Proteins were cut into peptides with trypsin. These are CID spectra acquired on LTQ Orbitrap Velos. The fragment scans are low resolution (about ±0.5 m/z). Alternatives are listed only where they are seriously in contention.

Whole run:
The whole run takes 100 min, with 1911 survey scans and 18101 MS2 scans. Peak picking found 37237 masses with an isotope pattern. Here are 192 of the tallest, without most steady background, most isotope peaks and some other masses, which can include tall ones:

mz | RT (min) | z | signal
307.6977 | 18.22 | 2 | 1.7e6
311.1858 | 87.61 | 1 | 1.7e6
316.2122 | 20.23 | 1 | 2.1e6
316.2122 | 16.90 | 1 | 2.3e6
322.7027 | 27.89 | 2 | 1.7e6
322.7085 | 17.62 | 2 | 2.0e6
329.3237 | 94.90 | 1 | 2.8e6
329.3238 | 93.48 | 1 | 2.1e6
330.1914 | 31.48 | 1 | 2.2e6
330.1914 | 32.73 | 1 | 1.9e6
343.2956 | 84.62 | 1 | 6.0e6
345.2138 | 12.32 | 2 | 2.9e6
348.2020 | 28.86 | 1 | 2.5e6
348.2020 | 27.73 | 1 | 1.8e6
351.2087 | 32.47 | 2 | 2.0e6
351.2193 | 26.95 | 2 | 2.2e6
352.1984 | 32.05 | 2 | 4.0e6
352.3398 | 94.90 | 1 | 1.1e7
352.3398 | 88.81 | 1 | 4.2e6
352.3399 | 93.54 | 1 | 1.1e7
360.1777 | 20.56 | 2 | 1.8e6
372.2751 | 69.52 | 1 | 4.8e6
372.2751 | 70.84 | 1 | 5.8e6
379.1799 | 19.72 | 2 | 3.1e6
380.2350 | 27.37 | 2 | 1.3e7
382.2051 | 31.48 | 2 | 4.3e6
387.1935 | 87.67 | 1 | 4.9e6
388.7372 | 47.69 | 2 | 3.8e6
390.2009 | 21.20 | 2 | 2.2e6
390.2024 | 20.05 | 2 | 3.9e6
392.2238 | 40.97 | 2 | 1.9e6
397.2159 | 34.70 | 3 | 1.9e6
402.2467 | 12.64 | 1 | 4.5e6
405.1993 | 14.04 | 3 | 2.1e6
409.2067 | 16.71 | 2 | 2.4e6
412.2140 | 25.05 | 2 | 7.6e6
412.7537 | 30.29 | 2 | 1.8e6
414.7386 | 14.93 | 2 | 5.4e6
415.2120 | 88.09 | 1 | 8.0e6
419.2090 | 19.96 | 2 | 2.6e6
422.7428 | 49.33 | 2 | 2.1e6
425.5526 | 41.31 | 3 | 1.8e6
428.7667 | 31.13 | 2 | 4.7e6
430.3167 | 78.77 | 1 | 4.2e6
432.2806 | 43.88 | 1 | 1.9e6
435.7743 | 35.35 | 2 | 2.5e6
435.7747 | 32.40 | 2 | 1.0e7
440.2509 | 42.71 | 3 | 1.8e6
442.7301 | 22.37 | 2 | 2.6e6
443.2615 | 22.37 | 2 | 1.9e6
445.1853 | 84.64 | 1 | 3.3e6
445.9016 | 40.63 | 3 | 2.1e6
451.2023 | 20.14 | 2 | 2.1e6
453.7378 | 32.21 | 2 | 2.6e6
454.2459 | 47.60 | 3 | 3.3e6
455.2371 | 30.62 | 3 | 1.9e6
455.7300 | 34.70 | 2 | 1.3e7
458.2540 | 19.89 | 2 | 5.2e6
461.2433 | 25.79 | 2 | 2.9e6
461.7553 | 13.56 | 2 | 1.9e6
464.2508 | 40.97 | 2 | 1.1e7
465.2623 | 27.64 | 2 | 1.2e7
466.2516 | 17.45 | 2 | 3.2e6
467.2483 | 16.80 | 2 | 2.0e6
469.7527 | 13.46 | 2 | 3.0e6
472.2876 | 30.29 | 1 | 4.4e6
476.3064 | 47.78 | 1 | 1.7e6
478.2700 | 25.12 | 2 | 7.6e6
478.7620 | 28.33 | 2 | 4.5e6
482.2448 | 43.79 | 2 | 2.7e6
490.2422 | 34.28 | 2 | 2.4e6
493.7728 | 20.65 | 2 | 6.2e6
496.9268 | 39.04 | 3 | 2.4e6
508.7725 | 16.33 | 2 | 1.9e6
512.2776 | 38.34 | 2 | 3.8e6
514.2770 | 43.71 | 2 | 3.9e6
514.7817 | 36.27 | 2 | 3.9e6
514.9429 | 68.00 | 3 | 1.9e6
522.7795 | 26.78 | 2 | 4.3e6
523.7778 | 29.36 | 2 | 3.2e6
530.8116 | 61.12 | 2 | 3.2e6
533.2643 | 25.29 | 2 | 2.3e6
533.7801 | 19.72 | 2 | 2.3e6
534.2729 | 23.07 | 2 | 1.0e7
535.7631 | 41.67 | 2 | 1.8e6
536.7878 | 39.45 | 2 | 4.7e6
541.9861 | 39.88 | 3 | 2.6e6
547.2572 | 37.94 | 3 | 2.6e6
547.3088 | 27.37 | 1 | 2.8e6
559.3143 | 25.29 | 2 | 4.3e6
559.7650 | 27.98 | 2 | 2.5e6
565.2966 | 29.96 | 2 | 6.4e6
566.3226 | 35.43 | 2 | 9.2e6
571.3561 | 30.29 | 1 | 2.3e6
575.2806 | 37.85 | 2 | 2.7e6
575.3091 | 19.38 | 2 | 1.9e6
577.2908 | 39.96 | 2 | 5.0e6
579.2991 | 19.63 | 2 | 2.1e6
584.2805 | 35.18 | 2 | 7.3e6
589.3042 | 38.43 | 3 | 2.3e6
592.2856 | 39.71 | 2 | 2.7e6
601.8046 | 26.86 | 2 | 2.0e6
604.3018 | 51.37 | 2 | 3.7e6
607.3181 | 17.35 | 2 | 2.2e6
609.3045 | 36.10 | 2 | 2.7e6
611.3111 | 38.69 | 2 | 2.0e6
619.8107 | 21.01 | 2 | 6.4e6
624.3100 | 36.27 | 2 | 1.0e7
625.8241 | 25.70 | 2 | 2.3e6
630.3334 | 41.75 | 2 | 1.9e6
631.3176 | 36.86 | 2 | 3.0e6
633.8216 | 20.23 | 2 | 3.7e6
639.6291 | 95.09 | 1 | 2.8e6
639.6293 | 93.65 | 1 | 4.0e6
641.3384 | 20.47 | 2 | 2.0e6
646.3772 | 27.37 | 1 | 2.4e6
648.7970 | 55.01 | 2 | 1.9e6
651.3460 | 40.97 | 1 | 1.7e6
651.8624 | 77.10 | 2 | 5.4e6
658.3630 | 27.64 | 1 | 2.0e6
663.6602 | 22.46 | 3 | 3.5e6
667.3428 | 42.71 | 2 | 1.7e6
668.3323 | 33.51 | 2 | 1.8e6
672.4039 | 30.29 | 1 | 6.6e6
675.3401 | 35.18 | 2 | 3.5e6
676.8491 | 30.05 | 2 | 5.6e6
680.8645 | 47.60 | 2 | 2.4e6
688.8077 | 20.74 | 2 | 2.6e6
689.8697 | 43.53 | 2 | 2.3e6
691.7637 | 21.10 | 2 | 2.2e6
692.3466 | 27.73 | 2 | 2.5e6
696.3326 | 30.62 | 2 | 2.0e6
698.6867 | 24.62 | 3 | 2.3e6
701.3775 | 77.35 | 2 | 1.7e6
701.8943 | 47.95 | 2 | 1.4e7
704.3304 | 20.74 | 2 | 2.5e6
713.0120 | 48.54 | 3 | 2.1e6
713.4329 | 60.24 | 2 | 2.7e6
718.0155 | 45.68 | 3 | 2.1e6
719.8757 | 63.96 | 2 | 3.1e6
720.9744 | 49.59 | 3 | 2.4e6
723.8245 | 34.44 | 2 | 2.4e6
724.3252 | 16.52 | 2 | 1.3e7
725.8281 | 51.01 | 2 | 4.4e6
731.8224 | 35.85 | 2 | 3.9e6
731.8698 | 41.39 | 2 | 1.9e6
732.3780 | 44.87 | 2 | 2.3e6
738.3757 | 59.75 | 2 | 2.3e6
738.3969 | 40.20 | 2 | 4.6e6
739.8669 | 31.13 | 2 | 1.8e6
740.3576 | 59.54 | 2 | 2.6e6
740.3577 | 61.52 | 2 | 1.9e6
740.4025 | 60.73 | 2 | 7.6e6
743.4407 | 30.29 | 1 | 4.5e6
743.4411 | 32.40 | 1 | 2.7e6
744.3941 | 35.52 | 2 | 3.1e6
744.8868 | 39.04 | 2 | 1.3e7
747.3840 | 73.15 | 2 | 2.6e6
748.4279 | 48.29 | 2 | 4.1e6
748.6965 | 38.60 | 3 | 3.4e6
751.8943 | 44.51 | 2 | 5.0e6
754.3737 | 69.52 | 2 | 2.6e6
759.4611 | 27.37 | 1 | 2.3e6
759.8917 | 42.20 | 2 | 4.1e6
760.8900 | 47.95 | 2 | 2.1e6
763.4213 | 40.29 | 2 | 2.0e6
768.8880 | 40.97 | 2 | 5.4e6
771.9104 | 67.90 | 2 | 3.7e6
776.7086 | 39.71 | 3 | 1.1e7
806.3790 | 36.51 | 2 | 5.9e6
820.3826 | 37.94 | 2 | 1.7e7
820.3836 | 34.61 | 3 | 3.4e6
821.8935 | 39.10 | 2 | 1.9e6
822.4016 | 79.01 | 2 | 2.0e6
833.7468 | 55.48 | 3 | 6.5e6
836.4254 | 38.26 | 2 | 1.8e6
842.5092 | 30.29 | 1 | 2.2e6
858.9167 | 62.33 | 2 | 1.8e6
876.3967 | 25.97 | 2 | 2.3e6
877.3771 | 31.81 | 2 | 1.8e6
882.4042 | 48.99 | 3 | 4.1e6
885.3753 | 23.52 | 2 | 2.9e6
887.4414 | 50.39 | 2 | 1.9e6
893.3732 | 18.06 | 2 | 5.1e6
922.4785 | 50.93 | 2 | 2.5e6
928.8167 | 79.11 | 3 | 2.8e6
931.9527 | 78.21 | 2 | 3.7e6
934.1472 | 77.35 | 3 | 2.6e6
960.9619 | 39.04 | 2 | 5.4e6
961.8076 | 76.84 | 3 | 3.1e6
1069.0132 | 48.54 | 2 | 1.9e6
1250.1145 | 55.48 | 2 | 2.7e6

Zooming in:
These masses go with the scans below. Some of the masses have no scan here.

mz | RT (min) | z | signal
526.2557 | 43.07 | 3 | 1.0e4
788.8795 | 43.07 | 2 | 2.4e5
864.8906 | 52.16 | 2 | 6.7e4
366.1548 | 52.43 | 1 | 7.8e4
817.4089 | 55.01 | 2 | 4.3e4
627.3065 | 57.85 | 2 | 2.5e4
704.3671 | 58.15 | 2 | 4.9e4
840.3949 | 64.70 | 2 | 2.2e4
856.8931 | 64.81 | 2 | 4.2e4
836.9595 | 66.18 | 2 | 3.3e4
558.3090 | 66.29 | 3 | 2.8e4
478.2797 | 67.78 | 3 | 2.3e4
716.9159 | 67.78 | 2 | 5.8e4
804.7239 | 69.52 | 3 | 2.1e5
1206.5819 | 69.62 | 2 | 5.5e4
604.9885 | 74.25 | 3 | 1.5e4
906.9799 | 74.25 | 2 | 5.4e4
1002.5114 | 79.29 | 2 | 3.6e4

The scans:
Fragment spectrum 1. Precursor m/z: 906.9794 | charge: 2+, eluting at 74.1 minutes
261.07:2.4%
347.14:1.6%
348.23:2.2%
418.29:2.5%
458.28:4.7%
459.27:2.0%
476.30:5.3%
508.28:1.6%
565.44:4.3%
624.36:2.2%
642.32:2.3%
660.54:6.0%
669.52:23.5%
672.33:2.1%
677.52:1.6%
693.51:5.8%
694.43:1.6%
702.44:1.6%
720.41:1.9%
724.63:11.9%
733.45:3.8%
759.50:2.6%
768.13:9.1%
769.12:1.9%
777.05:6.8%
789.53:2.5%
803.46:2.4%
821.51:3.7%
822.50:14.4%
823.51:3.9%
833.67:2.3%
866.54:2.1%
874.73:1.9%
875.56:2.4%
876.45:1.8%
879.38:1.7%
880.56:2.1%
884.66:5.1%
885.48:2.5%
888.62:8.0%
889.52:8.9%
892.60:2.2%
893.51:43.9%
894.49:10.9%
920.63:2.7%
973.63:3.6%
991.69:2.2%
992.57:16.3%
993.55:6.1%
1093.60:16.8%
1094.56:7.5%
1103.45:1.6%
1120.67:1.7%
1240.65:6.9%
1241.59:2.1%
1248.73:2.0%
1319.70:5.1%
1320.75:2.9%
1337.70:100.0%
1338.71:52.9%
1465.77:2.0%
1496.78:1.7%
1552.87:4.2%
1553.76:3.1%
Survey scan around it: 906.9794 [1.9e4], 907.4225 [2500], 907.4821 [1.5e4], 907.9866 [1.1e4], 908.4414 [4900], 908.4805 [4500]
Peaks accounted for: {"261.07": "b2", "348.23": "b3", "418.29": "y4", "458.28": "b4-H2O", "476.30": "b4", "565.44": "y5", "669.52": "y12++", "693.51": "y6", "694.43": "y6 M+1", "702.44": "b6-H2O", "720.41": "b6", "724.63": "y13-H2O++", "733.45": "y13++", "768.13": "y14-H2O++", "777.05": "y14++", "803.46": "b7-H2O", "821.51": "b7", "822.50": "y7", "823.51": "y7 M+1", "833.67": "y15++", "875.56": "y8-H2O", "892.60": "a8", "893.51": "y8", "894.49": "y8 M+1", "920.63": "b8", "973.63": "b9-H2O", "991.69": "b9", "992.57": "y9", "993.55": "y9 M+1", "1093.60": "y10", "1094.56": "y10 M+1", "1120.67": "b10", "1240.65": "y11", "1241.59": "y11 M+1", "1248.73": "b11", "1319.70": "y12-H2O", "1337.70": "y12", "1338.71": "y12 M+1", "1496.78": "b13", "1552.87": "y14", "1553.76": "b14"}
Matches:
1) FLSQPFTVAEQFTGLK (99%)

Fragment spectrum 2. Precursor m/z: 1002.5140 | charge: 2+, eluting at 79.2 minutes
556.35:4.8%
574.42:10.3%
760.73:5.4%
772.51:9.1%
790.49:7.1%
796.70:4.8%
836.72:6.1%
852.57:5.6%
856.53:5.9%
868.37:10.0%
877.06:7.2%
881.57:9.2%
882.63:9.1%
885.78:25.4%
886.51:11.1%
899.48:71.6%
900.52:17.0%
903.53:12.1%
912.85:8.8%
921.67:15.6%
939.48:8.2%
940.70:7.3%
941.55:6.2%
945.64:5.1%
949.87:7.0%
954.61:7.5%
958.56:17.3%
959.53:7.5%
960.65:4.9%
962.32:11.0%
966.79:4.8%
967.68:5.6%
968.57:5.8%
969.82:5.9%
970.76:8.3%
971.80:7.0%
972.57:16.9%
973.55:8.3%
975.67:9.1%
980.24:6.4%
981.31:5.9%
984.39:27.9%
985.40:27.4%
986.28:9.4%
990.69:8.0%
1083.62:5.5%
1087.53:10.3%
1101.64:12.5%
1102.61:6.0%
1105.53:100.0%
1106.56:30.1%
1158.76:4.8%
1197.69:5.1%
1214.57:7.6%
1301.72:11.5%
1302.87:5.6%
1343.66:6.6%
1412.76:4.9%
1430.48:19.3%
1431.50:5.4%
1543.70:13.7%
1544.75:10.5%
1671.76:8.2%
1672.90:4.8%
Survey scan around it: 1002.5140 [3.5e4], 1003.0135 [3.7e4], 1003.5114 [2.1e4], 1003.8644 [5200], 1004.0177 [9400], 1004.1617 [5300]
Peaks accounted for: {"574.42": "y6 or b5", "772.51": "b7-H2O", "790.49": "b7", "881.57": "y9-H2O", "899.48": "y9", "900.52": "y9 M+1", "903.53": "b8", "972.57": "b9-H2O", "973.55": "b9-H2O M+1", "990.69": "b9", "1083.62": "y11-H2O", "1087.53": "b10-H2O", "1101.64": "y11", "1102.61": "y11 M+1", "1105.53": "b10", "1106.56": "b10 M+1", "1197.69": "y12-NH3", "1214.57": "y12", "1301.72": "b12", "1302.87": "b12 M+1", "1343.66": "y13", "1430.48": "y14 or b13", "1543.70": "y15 or b14", "1671.76": "b15", "1672.90": "b15 M+1"}
Matches:
1) SYPLLSELSDPVELQVAGS (99%)

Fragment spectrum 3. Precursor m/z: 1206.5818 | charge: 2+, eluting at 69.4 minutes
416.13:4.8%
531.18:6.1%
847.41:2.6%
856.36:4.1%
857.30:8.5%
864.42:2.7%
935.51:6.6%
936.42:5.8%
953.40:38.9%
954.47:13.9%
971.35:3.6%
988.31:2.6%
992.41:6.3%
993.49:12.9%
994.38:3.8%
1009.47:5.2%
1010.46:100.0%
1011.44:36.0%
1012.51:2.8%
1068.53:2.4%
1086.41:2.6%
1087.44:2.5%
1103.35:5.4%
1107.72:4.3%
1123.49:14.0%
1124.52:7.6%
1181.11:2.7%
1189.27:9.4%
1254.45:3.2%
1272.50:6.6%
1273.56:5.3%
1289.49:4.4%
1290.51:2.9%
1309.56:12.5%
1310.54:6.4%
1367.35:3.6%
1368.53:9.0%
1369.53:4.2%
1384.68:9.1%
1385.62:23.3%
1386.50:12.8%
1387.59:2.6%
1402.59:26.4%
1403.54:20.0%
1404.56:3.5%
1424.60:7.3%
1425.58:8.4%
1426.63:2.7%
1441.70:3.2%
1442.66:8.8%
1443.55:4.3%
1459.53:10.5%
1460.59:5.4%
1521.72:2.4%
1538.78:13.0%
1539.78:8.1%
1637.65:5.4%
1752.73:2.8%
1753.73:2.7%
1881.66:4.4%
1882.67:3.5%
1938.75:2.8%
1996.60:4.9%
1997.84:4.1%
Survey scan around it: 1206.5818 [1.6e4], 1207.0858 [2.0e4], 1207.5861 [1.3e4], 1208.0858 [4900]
Peaks accounted for: {"416.13": "y4", "531.18": "y5", "857.30": "b8-NH3", "935.51": "y9-H2O", "953.40": "y9", "954.47": "y9 M+1", "971.35": "b9-NH3", "988.31": "b9", "992.41": "y10-H2O", "993.49": "y10-NH3", "994.38": "y10-NH3 M+1", "1010.46": "y10", "1011.44": "y10 M+1", "1086.41": "b10-NH3", "1103.35": "b10", "1123.49": "y11", "1124.52": "y11 M+1", "1272.50": "b11-NH3", "1273.56": "b11-NH3 M+1", "1289.49": "b11", "1290.51": "b11 M+1", "1309.56": "y12", "1310.54": "y12 M+1", "1384.68": "b12-H2O", "1385.62": "b12-NH3", "1386.50": "b12-NH3 M+1", "1402.59": "b12", "1403.54": "b12 M+1", "1424.60": "y13", "1441.70": "b13-H2O", "1442.66": "b13-NH3", "1443.55": "b13-NH3 M+1", "1459.53": "b13", "1460.59": "b13 M+1", "1521.72": "y14-NH3", "1538.78": "y14", "1539.78": "y14 M+1", "1637.65": "y15", "1752.73": "y16", "1753.73": "y16 M+1", "1881.66": "b17", "1882.67": "b17 M+1"}
Matches:
1) NFVNGQDVNDWIGPPNNN(deam)GVIK (90%)

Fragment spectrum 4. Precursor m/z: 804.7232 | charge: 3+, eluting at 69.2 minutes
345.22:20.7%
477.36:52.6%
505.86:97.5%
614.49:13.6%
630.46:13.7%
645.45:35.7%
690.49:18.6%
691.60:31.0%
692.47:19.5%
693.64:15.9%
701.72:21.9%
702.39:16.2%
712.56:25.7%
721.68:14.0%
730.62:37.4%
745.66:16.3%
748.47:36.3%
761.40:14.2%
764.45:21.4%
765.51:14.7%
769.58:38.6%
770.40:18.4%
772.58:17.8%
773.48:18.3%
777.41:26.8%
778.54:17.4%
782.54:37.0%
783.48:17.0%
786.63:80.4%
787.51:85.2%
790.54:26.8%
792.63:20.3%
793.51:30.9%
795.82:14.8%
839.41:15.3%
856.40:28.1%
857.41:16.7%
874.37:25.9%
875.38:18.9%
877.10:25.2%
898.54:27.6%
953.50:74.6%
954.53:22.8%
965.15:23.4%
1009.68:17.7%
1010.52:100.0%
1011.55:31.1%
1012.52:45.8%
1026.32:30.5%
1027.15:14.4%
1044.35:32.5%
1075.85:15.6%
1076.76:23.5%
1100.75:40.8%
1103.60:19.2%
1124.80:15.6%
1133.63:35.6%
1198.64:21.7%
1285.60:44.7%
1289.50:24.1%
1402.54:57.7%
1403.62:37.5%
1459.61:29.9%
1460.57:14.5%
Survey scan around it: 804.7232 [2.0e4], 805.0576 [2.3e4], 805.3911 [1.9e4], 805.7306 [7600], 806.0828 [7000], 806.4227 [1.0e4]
Same neutral mass as scan 3, in a different charge state and at about the same time. Shared peaks include scan 3's b11, b12, b13, y9 and y10.
Peaks accounted for: {"477.36": "y9++", "505.86": "y10++", "645.45": "b11++ or y6", "701.72": "b12++", "730.62": "b13++", "839.41": "y8-NH3", "856.40": "y8", "857.41": "y8 M+1", "874.37": "b8", "877.10": "y16++", "953.50": "y9", "954.53": "y9 M+1", "1010.52": "y10", "1011.55": "y10 M+1", "1026.32": "y19++", "1133.63": "b21++", "1289.50": "b11", "1402.54": "b12", "1403.62": "b12 M+1", "1459.61": "b13", "1460.57": "b13 M+1"}
Matches:
1) NFVNGQDVNDWIGPPNNN(deam)GVIK (70%)
2) NFVNGQDVNDWIGPPNN(deam)NGVIK (15%)
3) NFVNGQDVNDWIGPPN(deam)NNGVIK (15%)
Positional isomers that this scan does not fully resolve.

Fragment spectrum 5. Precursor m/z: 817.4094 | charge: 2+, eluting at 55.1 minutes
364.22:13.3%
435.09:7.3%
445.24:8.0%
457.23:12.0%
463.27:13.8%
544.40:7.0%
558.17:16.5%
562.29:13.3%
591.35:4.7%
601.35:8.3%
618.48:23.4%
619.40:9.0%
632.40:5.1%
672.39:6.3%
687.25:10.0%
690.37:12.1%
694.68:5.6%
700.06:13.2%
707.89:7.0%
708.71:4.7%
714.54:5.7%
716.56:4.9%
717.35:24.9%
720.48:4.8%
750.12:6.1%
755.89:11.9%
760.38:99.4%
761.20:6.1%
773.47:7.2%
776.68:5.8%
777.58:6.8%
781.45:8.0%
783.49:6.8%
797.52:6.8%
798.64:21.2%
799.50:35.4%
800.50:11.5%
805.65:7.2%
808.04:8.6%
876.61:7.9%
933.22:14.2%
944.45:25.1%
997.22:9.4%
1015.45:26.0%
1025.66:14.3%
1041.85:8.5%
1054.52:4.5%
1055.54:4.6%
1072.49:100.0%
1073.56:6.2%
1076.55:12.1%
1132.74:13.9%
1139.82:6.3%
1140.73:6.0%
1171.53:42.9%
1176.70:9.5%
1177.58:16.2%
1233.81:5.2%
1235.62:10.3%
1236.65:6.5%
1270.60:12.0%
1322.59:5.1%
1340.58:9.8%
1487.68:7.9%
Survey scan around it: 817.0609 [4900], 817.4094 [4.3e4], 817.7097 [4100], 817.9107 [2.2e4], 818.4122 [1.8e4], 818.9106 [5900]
Peaks accounted for: {"364.22": "b3", "445.24": "b4-H2O", "457.23": "y3", "463.27": "b4", "544.40": "b5-H2O", "558.17": "y4", "562.29": "b5", "591.35": "a6", "601.35": "b6-H2O", "672.39": "b7-H2O", "687.25": "y5", "690.37": "b7", "717.35": "y12++", "944.45": "y7", "1015.45": "y8", "1054.52": "y9-H2O", "1055.54": "y9-NH3", "1072.49": "y9", "1073.56": "y9 M+1", "1076.55": "b10", "1171.53": "y10", "1177.58": "b11", "1270.60": "y11", "1322.59": "b12-H2O", "1340.58": "b12", "1487.68": "b13"}
Matches:
1) SLYVVGAEQETYFK (99%)

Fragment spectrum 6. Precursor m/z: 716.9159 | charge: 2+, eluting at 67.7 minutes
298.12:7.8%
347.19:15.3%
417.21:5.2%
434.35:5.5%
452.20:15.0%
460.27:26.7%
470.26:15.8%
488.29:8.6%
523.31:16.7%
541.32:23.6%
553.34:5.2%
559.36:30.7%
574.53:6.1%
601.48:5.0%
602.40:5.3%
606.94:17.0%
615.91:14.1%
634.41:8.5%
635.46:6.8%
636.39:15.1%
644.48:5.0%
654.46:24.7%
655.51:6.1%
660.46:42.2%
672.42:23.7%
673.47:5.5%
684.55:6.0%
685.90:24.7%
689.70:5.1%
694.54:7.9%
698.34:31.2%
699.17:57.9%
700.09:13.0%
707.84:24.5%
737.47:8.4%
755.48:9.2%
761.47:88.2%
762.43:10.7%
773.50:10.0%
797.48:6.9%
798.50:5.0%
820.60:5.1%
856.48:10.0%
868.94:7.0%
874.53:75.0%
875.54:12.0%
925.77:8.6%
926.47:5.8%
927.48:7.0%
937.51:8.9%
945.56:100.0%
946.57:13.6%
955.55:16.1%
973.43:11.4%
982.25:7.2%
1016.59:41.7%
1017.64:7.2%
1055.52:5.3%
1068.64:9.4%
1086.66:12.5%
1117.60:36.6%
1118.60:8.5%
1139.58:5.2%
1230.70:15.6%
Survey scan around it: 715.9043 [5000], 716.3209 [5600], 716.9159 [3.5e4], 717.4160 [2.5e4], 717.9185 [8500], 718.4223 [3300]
Peaks accounted for: {"298.12": "b3-H2O", "347.19": "y3", "417.21": "b4", "460.27": "y4", "470.26": "b5-H2O", "488.29": "b5", "541.32": "b6-H2O or y5-H2O", "559.36": "y5 or b6", "615.91": "y12++", "644.48": "a7", "654.46": "b7-H2O", "655.51": "b7-H2O M+1", "660.46": "y6", "672.42": "b7", "673.47": "b7 M+1", "707.84": "parent-H2O++", "755.48": "b8-H2O", "761.47": "y7", "762.43": "y7 M+1", "773.50": "b8", "856.48": "b9-H2O or y8-H2O", "874.53": "y8", "875.54": "y8 M+1", "927.48": "y9-H2O", "945.56": "y9", "946.57": "y9 M+1", "955.55": "b10-H2O", "973.43": "b10", "1016.59": "y10", "1017.64": "y10 M+1", "1068.64": "b11-H2O", "1086.66": "b11", "1117.60": "y11", "1118.60": "y11 M+1", "1139.58": "b12-H2O", "1230.70": "y12"}
Matches:
1) TTLTAAITTVLAEK (99%)

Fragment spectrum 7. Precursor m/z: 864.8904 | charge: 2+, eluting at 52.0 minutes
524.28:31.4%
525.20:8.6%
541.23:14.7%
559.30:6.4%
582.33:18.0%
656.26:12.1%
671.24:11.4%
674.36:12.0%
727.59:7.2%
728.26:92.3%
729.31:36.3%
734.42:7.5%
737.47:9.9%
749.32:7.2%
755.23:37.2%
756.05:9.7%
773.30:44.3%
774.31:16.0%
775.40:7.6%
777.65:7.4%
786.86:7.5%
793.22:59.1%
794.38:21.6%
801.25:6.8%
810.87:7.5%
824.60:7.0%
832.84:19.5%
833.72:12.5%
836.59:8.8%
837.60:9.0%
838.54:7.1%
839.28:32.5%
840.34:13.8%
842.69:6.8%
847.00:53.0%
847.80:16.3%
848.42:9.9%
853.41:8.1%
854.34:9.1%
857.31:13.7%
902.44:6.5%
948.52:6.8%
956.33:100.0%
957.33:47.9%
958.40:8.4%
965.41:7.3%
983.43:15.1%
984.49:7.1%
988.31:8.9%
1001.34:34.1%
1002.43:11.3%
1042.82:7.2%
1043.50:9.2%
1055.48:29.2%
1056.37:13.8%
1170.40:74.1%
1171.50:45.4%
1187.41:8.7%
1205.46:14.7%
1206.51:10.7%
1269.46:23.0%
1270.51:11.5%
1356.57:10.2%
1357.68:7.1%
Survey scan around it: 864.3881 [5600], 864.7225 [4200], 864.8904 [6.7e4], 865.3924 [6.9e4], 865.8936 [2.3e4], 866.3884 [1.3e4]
Peaks accounted for: {"524.28": "y4", "525.20": "y4 M+1", "541.23": "b6-H2O", "559.30": "b6", "656.26": "b7-H2O", "671.24": "y5", "674.36": "b7", "728.26": "y6", "729.31": "y6 M+1", "755.23": "b8-H2O", "756.05": "b8-H2O M+1", "773.30": "b8", "774.31": "b8 M+1", "786.86": "y14++", "836.59": "y15++", "839.28": "y7-H2O", "840.34": "y7-H2O M+1", "854.34": "b9-H2O", "857.31": "y7", "956.33": "y8", "957.33": "y8 M+1", "983.43": "b10-H2O", "984.49": "b10-H2O M+1", "1001.34": "b10", "1002.43": "b10 M+1", "1055.48": "y9", "1056.37": "y9 M+1", "1170.40": "y10", "1171.50": "y10 M+1", "1187.41": "b12-H2O", "1205.46": "b12", "1206.51": "b12 M+1", "1269.46": "y11", "1270.51": "y11 M+1", "1356.57": "y12", "1357.68": "y12 M+1"}
Matches:
1) GVDTSVDVVEGM(ox)SFDR (99%)

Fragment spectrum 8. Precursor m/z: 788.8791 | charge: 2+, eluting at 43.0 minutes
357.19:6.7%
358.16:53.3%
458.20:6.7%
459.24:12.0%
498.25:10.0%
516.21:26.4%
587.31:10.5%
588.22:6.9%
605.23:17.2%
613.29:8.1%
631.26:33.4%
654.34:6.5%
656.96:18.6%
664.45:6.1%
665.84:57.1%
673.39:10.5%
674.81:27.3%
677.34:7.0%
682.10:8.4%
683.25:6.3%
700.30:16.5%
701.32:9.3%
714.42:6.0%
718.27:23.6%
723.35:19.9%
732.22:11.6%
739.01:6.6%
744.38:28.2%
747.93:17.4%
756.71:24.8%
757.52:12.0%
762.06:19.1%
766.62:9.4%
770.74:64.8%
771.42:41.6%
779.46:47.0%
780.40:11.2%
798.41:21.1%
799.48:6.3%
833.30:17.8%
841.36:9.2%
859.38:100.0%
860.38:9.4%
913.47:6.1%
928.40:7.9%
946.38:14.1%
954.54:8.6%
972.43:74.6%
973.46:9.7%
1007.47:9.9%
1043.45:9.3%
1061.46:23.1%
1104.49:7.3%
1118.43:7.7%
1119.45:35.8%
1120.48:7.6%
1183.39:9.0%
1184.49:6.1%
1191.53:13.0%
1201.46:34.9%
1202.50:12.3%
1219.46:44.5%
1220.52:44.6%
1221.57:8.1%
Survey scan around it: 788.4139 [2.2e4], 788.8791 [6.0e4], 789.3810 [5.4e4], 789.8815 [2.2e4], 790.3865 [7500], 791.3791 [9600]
Peaks accounted for: {"357.19": "b3", "358.16": "y3", "458.20": "b4", "459.24": "y4", "498.25": "y5-H2O", "516.21": "y5", "605.23": "b5", "613.29": "y6-H2O", "631.26": "y6", "674.81": "y12++", "700.30": "b6-H2O", "718.27": "b6", "732.22": "y13++", "744.38": "y7", "779.46": "parent-H2O++", "833.30": "b7", "841.36": "y8-H2O", "859.38": "y8", "860.38": "y8 M+1", "928.40": "b8-H2O", "946.38": "b8", "972.43": "y9", "973.46": "y9 M+1", "1043.45": "b9-H2O", "1061.46": "b9", "1118.43": "b10", "1119.45": "y10", "1120.48": "y10 M+1", "1191.53": "a11", "1201.46": "b11-H2O", "1219.46": "b11", "1220.52": "y11", "1221.57": "y11 M+1"}
Matches:
1) IDQTM(ox)IDLDGTPNK (99%)

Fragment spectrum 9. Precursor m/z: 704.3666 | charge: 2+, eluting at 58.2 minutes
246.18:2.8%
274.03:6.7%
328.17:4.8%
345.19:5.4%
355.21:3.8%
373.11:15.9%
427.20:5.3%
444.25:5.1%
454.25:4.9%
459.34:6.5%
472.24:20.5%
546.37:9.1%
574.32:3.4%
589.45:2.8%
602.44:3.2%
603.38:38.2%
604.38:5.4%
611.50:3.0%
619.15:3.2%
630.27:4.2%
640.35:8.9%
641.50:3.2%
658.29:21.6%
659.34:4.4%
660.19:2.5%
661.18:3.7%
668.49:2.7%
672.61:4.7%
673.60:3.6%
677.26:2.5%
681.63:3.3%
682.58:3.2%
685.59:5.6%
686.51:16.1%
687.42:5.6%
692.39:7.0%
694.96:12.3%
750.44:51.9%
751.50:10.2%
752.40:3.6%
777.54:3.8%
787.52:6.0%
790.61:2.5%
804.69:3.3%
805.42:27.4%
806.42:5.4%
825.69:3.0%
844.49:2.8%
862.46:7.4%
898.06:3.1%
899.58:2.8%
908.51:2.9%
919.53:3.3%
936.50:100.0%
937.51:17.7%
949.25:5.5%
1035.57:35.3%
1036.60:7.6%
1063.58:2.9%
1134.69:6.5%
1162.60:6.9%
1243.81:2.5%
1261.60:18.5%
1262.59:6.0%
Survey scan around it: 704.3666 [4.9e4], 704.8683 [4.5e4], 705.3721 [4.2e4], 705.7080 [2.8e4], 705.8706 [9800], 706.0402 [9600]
Peaks accounted for: {"274.03": "b3", "328.17": "y3-NH3", "355.21": "b4-H2O", "373.11": "b4", "444.25": "a5", "454.25": "b5-H2O", "459.34": "y4", "472.24": "b5", "546.37": "y5", "603.38": "y6", "604.38": "y6 M+1", "640.35": "b6-H2O", "641.50": "b6-H2O M+1", "658.29": "b6", "659.34": "b6 M+1", "750.44": "y7", "751.50": "y7 M+1", "805.42": "b7", "806.42": "b7 M+1", "844.49": "b8-H2O", "862.46": "b8", "919.53": "y8-NH3", "936.50": "y8", "937.51": "y8 M+1", "1035.57": "y9", "1036.60": "y9 M+1", "1063.58": "b10", "1134.69": "y10", "1162.60": "b11", "1261.60": "b12", "1262.59": "b12 M+1"}
Matches:
1) SGEVVWFGSNVVK (99%)

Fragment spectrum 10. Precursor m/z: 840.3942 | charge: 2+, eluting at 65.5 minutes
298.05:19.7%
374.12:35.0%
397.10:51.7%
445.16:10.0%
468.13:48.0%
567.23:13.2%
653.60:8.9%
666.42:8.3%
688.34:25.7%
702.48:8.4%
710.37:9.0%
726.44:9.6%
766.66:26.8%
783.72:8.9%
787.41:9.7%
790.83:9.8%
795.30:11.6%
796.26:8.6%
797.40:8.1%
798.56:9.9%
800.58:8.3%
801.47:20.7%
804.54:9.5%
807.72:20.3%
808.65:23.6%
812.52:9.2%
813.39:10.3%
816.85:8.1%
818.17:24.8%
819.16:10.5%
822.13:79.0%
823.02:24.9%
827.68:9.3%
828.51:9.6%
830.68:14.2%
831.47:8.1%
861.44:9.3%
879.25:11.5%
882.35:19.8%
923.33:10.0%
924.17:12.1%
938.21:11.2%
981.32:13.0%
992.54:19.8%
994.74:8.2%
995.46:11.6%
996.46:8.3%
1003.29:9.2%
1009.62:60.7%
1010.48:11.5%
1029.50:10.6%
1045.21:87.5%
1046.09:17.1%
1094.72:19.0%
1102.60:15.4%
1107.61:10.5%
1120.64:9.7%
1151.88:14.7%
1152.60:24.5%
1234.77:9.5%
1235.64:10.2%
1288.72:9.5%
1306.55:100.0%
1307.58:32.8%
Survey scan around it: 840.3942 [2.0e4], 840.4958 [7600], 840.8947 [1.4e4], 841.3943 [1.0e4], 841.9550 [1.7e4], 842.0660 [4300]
Peaks accounted for: {"374.12": "y3", "445.16": "y4", "688.34": "y6", "726.44": "y12++", "801.47": "y7", "861.44": "b7-H2O", "879.25": "b7", "992.54": "b8", "1029.50": "y9", "1107.61": "b9", "1235.64": "b10", "1288.72": "b11-H2O", "1306.55": "b11", "1307.58": "b11 M+1"}
Matches:
1) LDQFM(ox)DLIDKAPEE (99%)

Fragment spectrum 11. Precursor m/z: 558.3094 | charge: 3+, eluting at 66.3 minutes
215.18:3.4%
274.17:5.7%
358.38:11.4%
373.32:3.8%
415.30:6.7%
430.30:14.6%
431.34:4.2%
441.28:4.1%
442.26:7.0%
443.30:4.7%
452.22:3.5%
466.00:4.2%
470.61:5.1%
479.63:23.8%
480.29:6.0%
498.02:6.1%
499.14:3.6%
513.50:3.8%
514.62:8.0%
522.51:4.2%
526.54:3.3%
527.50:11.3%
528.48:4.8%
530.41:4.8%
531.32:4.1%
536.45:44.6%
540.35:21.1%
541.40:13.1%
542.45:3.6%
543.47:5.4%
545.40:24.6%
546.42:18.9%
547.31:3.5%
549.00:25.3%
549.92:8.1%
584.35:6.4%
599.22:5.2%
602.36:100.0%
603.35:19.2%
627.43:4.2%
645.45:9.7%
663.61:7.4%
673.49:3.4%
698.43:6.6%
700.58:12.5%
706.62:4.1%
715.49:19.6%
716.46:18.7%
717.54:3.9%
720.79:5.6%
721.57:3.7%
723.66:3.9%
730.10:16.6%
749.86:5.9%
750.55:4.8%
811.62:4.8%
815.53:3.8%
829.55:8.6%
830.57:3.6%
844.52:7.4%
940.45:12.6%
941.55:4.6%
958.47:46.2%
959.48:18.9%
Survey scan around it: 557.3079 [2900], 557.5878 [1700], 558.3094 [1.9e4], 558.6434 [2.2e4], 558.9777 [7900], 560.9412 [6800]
Peaks accounted for: {"215.18": "b2", "274.17": "y2", "358.38": "y7++", "373.32": "y3", "415.30": "b8++", "430.30": "y4", "431.34": "y4 M+1", "479.63": "y9++", "536.45": "b10++", "545.40": "y5", "584.35": "y6-H2O", "602.36": "y6", "603.35": "y6 M+1", "627.43": "b6-H2O", "645.45": "b6", "700.58": "b14++", "715.49": "y7", "730.10": "y14++", "829.55": "b8", "830.57": "b8 M+1", "844.52": "y8", "958.47": "b9", "959.48": "b9 M+1"}
Matches:
1) TLTTEVALELGDGVVR (99%)

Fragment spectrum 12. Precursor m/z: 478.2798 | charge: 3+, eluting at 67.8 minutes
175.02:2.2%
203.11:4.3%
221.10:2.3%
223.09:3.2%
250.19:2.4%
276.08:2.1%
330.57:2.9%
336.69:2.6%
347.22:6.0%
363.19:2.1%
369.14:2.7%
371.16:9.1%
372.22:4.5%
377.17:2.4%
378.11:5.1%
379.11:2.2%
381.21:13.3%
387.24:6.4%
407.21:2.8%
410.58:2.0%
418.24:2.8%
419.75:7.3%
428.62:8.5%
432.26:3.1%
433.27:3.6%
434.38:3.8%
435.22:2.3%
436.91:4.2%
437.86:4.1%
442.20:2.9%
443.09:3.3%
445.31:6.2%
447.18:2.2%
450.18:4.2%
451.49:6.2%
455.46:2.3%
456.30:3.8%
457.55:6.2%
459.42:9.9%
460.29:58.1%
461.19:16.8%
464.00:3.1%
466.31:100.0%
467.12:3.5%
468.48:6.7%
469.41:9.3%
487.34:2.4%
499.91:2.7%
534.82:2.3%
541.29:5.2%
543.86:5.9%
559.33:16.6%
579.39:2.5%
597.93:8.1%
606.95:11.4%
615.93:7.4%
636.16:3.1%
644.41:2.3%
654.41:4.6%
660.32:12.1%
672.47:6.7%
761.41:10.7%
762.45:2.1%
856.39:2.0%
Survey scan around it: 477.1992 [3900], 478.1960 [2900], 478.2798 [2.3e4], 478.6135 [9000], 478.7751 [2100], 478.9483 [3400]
Same neutral mass as scan 6, at another charge and at about the same time. The peaks in common include scan 6's b7, y3, y4, y6, y7 and y12++.
Peaks accounted for: {"203.11": "b2", "276.08": "y2", "347.22": "y3", "381.21": "y7++", "428.62": "b9-H2O++ or y8-H2O++", "460.29": "y4", "461.19": "y4 M+1", "543.86": "b11++", "559.33": "y5 or b6", "579.39": "b12++", "606.95": "y12-H2O++", "615.93": "y12++", "654.41": "b7-H2O", "660.32": "y6", "672.47": "b7", "761.41": "y7", "762.45": "y7 M+1"}
Matches:
1) TTLTAAITTVLAEK (99%)

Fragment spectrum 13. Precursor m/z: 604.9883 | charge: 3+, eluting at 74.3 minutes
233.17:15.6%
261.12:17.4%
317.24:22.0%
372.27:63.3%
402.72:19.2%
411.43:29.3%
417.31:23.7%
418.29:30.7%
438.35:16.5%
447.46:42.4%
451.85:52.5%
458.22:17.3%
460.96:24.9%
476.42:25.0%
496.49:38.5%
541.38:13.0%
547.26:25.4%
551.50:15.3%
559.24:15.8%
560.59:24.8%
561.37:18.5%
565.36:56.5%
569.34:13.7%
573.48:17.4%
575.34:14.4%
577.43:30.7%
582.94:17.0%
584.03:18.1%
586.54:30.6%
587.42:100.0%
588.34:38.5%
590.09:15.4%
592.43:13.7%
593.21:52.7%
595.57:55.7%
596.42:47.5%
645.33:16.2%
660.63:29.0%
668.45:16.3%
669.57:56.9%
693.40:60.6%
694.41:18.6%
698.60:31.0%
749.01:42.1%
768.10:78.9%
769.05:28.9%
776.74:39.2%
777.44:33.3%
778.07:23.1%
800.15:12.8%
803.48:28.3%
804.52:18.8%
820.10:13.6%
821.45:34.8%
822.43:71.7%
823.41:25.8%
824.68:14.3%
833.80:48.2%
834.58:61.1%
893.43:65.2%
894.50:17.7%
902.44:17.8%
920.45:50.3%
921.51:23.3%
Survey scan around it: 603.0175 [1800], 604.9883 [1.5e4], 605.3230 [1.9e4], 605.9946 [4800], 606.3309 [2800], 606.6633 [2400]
The same neutral mass as scan 1, at another charge and at about the same time. Recurring here: scan 1's b7, b8, y4, y5, y6, y7, y8 and y12++.
Peaks accounted for: {"233.17": "a2", "261.12": "b2", "317.24": "y3", "418.29": "y4", "447.46": "y8++", "451.85": "b8-H2O++", "458.22": "b4-H2O", "460.96": "b8++", "496.49": "b9++", "547.26": "y10++ or y5-H2O", "565.36": "y5", "669.57": "y12++", "693.40": "y6", "694.41": "y6 M+1", "698.60": "b12++", "749.01": "b13++", "821.45": "b7", "822.43": "y7", "823.41": "y7 M+1", "833.80": "y15++ or b15++", "893.43": "y8", "894.50": "y8 M+1", "902.44": "b8-H2O", "920.45": "b8", "921.51": "b8 M+1"}
Matches:
1) FLSQPFTVAEQFTGLK (99%)

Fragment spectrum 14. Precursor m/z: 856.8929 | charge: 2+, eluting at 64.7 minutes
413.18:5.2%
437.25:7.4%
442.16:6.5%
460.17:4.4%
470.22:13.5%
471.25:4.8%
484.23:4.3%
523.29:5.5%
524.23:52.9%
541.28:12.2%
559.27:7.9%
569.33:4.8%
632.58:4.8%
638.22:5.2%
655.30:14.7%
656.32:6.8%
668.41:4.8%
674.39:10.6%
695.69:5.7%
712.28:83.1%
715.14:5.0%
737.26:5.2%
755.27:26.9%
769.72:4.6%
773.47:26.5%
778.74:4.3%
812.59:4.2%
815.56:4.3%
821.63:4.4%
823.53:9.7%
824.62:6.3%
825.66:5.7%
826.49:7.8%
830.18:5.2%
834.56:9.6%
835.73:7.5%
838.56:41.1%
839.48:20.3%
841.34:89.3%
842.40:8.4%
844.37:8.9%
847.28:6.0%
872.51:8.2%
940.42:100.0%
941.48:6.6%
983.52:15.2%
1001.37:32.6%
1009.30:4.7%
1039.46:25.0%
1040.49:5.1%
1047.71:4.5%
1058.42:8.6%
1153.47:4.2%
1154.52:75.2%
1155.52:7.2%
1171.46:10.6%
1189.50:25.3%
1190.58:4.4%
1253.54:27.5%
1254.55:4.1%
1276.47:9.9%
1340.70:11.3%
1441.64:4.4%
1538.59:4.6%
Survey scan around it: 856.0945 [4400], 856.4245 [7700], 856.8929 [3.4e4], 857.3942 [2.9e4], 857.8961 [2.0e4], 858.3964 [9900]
Relative to scan 7, the neutral mass is about 15.99 Da lighter. Shared peaks include scan 7's b6, b7, b8, b10 and y4. Shifted by that mass: that scan's b12 to 1189.50, y5 to 655.30, y6 to 712.28, y7 to 841.34, y8 to 940.42.
Peaks accounted for: {"437.25": "y3", "442.16": "b5-H2O", "460.17": "b5", "524.23": "y4", "541.28": "b6-H2O", "559.27": "b6", "638.22": "y5-NH3", "655.30": "y5", "674.39": "b7", "712.28": "y6", "755.27": "b8-H2O", "773.47": "b8", "778.74": "y14++", "841.34": "y7", "842.40": "y7 M+1", "872.51": "b9", "940.42": "y8", "941.48": "y8 M+1", "983.52": "b10-H2O", "1001.37": "b10", "1039.46": "y9", "1058.42": "b11", "1154.52": "y10", "1155.52": "y10 M+1", "1171.46": "b12-H2O", "1189.50": "b12", "1190.58": "b12 M+1", "1253.54": "y11", "1254.55": "y11 M+1", "1276.47": "b13", "1340.70": "y12", "1441.64": "y13"}
Matches:
1) GVDTSVDVVEGMSFDR (99%)

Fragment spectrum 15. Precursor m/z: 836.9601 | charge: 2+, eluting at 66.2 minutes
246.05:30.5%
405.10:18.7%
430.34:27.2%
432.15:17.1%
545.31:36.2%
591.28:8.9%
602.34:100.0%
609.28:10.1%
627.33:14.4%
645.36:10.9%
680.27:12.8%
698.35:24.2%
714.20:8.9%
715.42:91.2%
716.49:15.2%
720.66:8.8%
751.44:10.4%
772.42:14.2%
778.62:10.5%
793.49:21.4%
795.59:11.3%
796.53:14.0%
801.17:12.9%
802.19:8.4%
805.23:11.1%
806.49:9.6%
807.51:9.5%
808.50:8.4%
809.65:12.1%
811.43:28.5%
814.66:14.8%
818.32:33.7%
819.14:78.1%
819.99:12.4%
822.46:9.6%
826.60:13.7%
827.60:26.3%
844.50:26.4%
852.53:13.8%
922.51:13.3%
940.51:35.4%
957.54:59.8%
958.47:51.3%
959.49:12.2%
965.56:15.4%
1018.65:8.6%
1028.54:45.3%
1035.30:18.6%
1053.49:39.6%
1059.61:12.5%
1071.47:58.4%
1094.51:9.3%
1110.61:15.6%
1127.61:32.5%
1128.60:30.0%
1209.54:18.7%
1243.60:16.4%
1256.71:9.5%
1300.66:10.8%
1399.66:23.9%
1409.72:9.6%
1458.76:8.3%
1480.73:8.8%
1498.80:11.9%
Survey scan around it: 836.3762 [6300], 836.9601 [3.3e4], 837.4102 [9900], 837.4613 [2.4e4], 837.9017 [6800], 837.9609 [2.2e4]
The same neutral mass as scan 11, at another charge and at about the same time. The peaks in common include scan 11's b6, y4, y5, y6, y7 and y8.
Peaks accounted for: {"430.34": "y4", "545.31": "y5", "602.34": "y6", "627.33": "b6-H2O", "645.36": "b6", "698.35": "b7-H2O or y7-NH3", "715.42": "y7", "811.43": "b8-H2O", "844.50": "y8", "940.51": "b9-H2O or y9-NH3", "957.54": "y9", "1028.54": "y10", "1053.49": "b10-H2O", "1071.47": "b10", "1110.61": "b11-H2O or y11-NH3", "1127.61": "y11", "1243.60": "b12", "1256.71": "y12", "1300.66": "b13", "1399.66": "b14", "1458.76": "y14", "1480.73": "b15-H2O", "1498.80": "b15"}
Matches:
1) TLTTEVALELGDGVVR (99%)

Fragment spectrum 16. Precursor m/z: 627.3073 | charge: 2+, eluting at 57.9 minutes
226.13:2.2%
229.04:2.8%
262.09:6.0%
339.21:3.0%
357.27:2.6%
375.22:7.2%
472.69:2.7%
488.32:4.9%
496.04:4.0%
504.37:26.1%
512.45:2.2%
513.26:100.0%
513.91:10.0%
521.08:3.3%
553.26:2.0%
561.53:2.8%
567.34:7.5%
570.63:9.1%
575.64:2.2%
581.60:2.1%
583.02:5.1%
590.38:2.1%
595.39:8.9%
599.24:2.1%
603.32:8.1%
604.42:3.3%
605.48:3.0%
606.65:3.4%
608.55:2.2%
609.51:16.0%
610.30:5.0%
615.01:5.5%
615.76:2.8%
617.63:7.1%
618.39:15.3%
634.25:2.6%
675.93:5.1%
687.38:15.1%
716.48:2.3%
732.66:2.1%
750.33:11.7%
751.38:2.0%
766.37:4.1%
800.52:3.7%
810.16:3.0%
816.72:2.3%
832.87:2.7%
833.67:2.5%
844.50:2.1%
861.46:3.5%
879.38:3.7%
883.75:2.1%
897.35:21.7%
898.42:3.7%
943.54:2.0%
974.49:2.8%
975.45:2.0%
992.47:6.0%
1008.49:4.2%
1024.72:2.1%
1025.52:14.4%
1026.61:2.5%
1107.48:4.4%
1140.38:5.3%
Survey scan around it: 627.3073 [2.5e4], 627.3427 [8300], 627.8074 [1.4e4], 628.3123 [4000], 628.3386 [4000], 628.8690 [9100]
Compared with scan 10, this peptide measures about 426.17 Da lighter. Recurring here: that scan's b8 and b9. Shifted by that mass, divided by the ion's charge: scan 10's y6 to 262.09 (y2 here), y7 to 375.22 (y3 here), y9 to 603.32 (y5 here), y12++ to 513.26 (y8++ here).
Peaks accounted for: {"229.04": "b2", "262.09": "y2", "339.21": "b3-H2O", "375.22": "y3", "488.32": "y4", "504.37": "b4 or y8-H2O++", "513.26": "y8++", "570.63": "y9++", "603.32": "y5", "604.42": "y5 M+1", "618.39": "parent-H2O++", "634.25": "b5-NH3", "750.33": "y6", "751.38": "y6 M+1", "766.37": "b6", "861.46": "b7-H2O", "897.35": "y7", "898.42": "y7 M+1", "974.49": "b8-H2O", "992.47": "b8", "1008.49": "y8-NH3", "1025.52": "y8", "1026.61": "y8 M+1", "1107.48": "b9"}
Matches:
1) LDQFM(ox)DLIDK (99%)

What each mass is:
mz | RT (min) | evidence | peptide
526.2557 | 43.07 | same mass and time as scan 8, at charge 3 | IDQTM(ox)IDLDGTPNK
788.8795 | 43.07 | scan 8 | IDQTM(ox)IDLDGTPNK
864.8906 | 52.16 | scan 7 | GVDTSVDVVEGM(ox)SFDR
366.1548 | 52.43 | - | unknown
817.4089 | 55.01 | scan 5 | SLYVVGAEQETYFK
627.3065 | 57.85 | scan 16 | LDQFM(ox)DLIDK
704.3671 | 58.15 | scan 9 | SGEVVWFGSNVVK
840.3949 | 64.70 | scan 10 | LDQFM(ox)DLIDKAPEE
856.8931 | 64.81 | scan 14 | GVDTSVDVVEGMSFDR
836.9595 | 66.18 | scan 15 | TLTTEVALELGDGVVR
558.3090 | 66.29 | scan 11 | TLTTEVALELGDGVVR
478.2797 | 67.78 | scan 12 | TTLTAAITTVLAEK
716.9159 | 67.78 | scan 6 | TTLTAAITTVLAEK
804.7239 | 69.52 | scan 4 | NFVNGQDVNDWIGPPNNN(deam)GVIK (site uncertain)
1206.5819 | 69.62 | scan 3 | NFVNGQDVNDWIGPPNNN(deam)GVIK
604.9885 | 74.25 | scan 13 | FLSQPFTVAEQFTGLK
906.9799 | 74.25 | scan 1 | FLSQPFTVAEQFTGLK
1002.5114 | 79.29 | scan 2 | SYPLLSELSDPVELQVAGS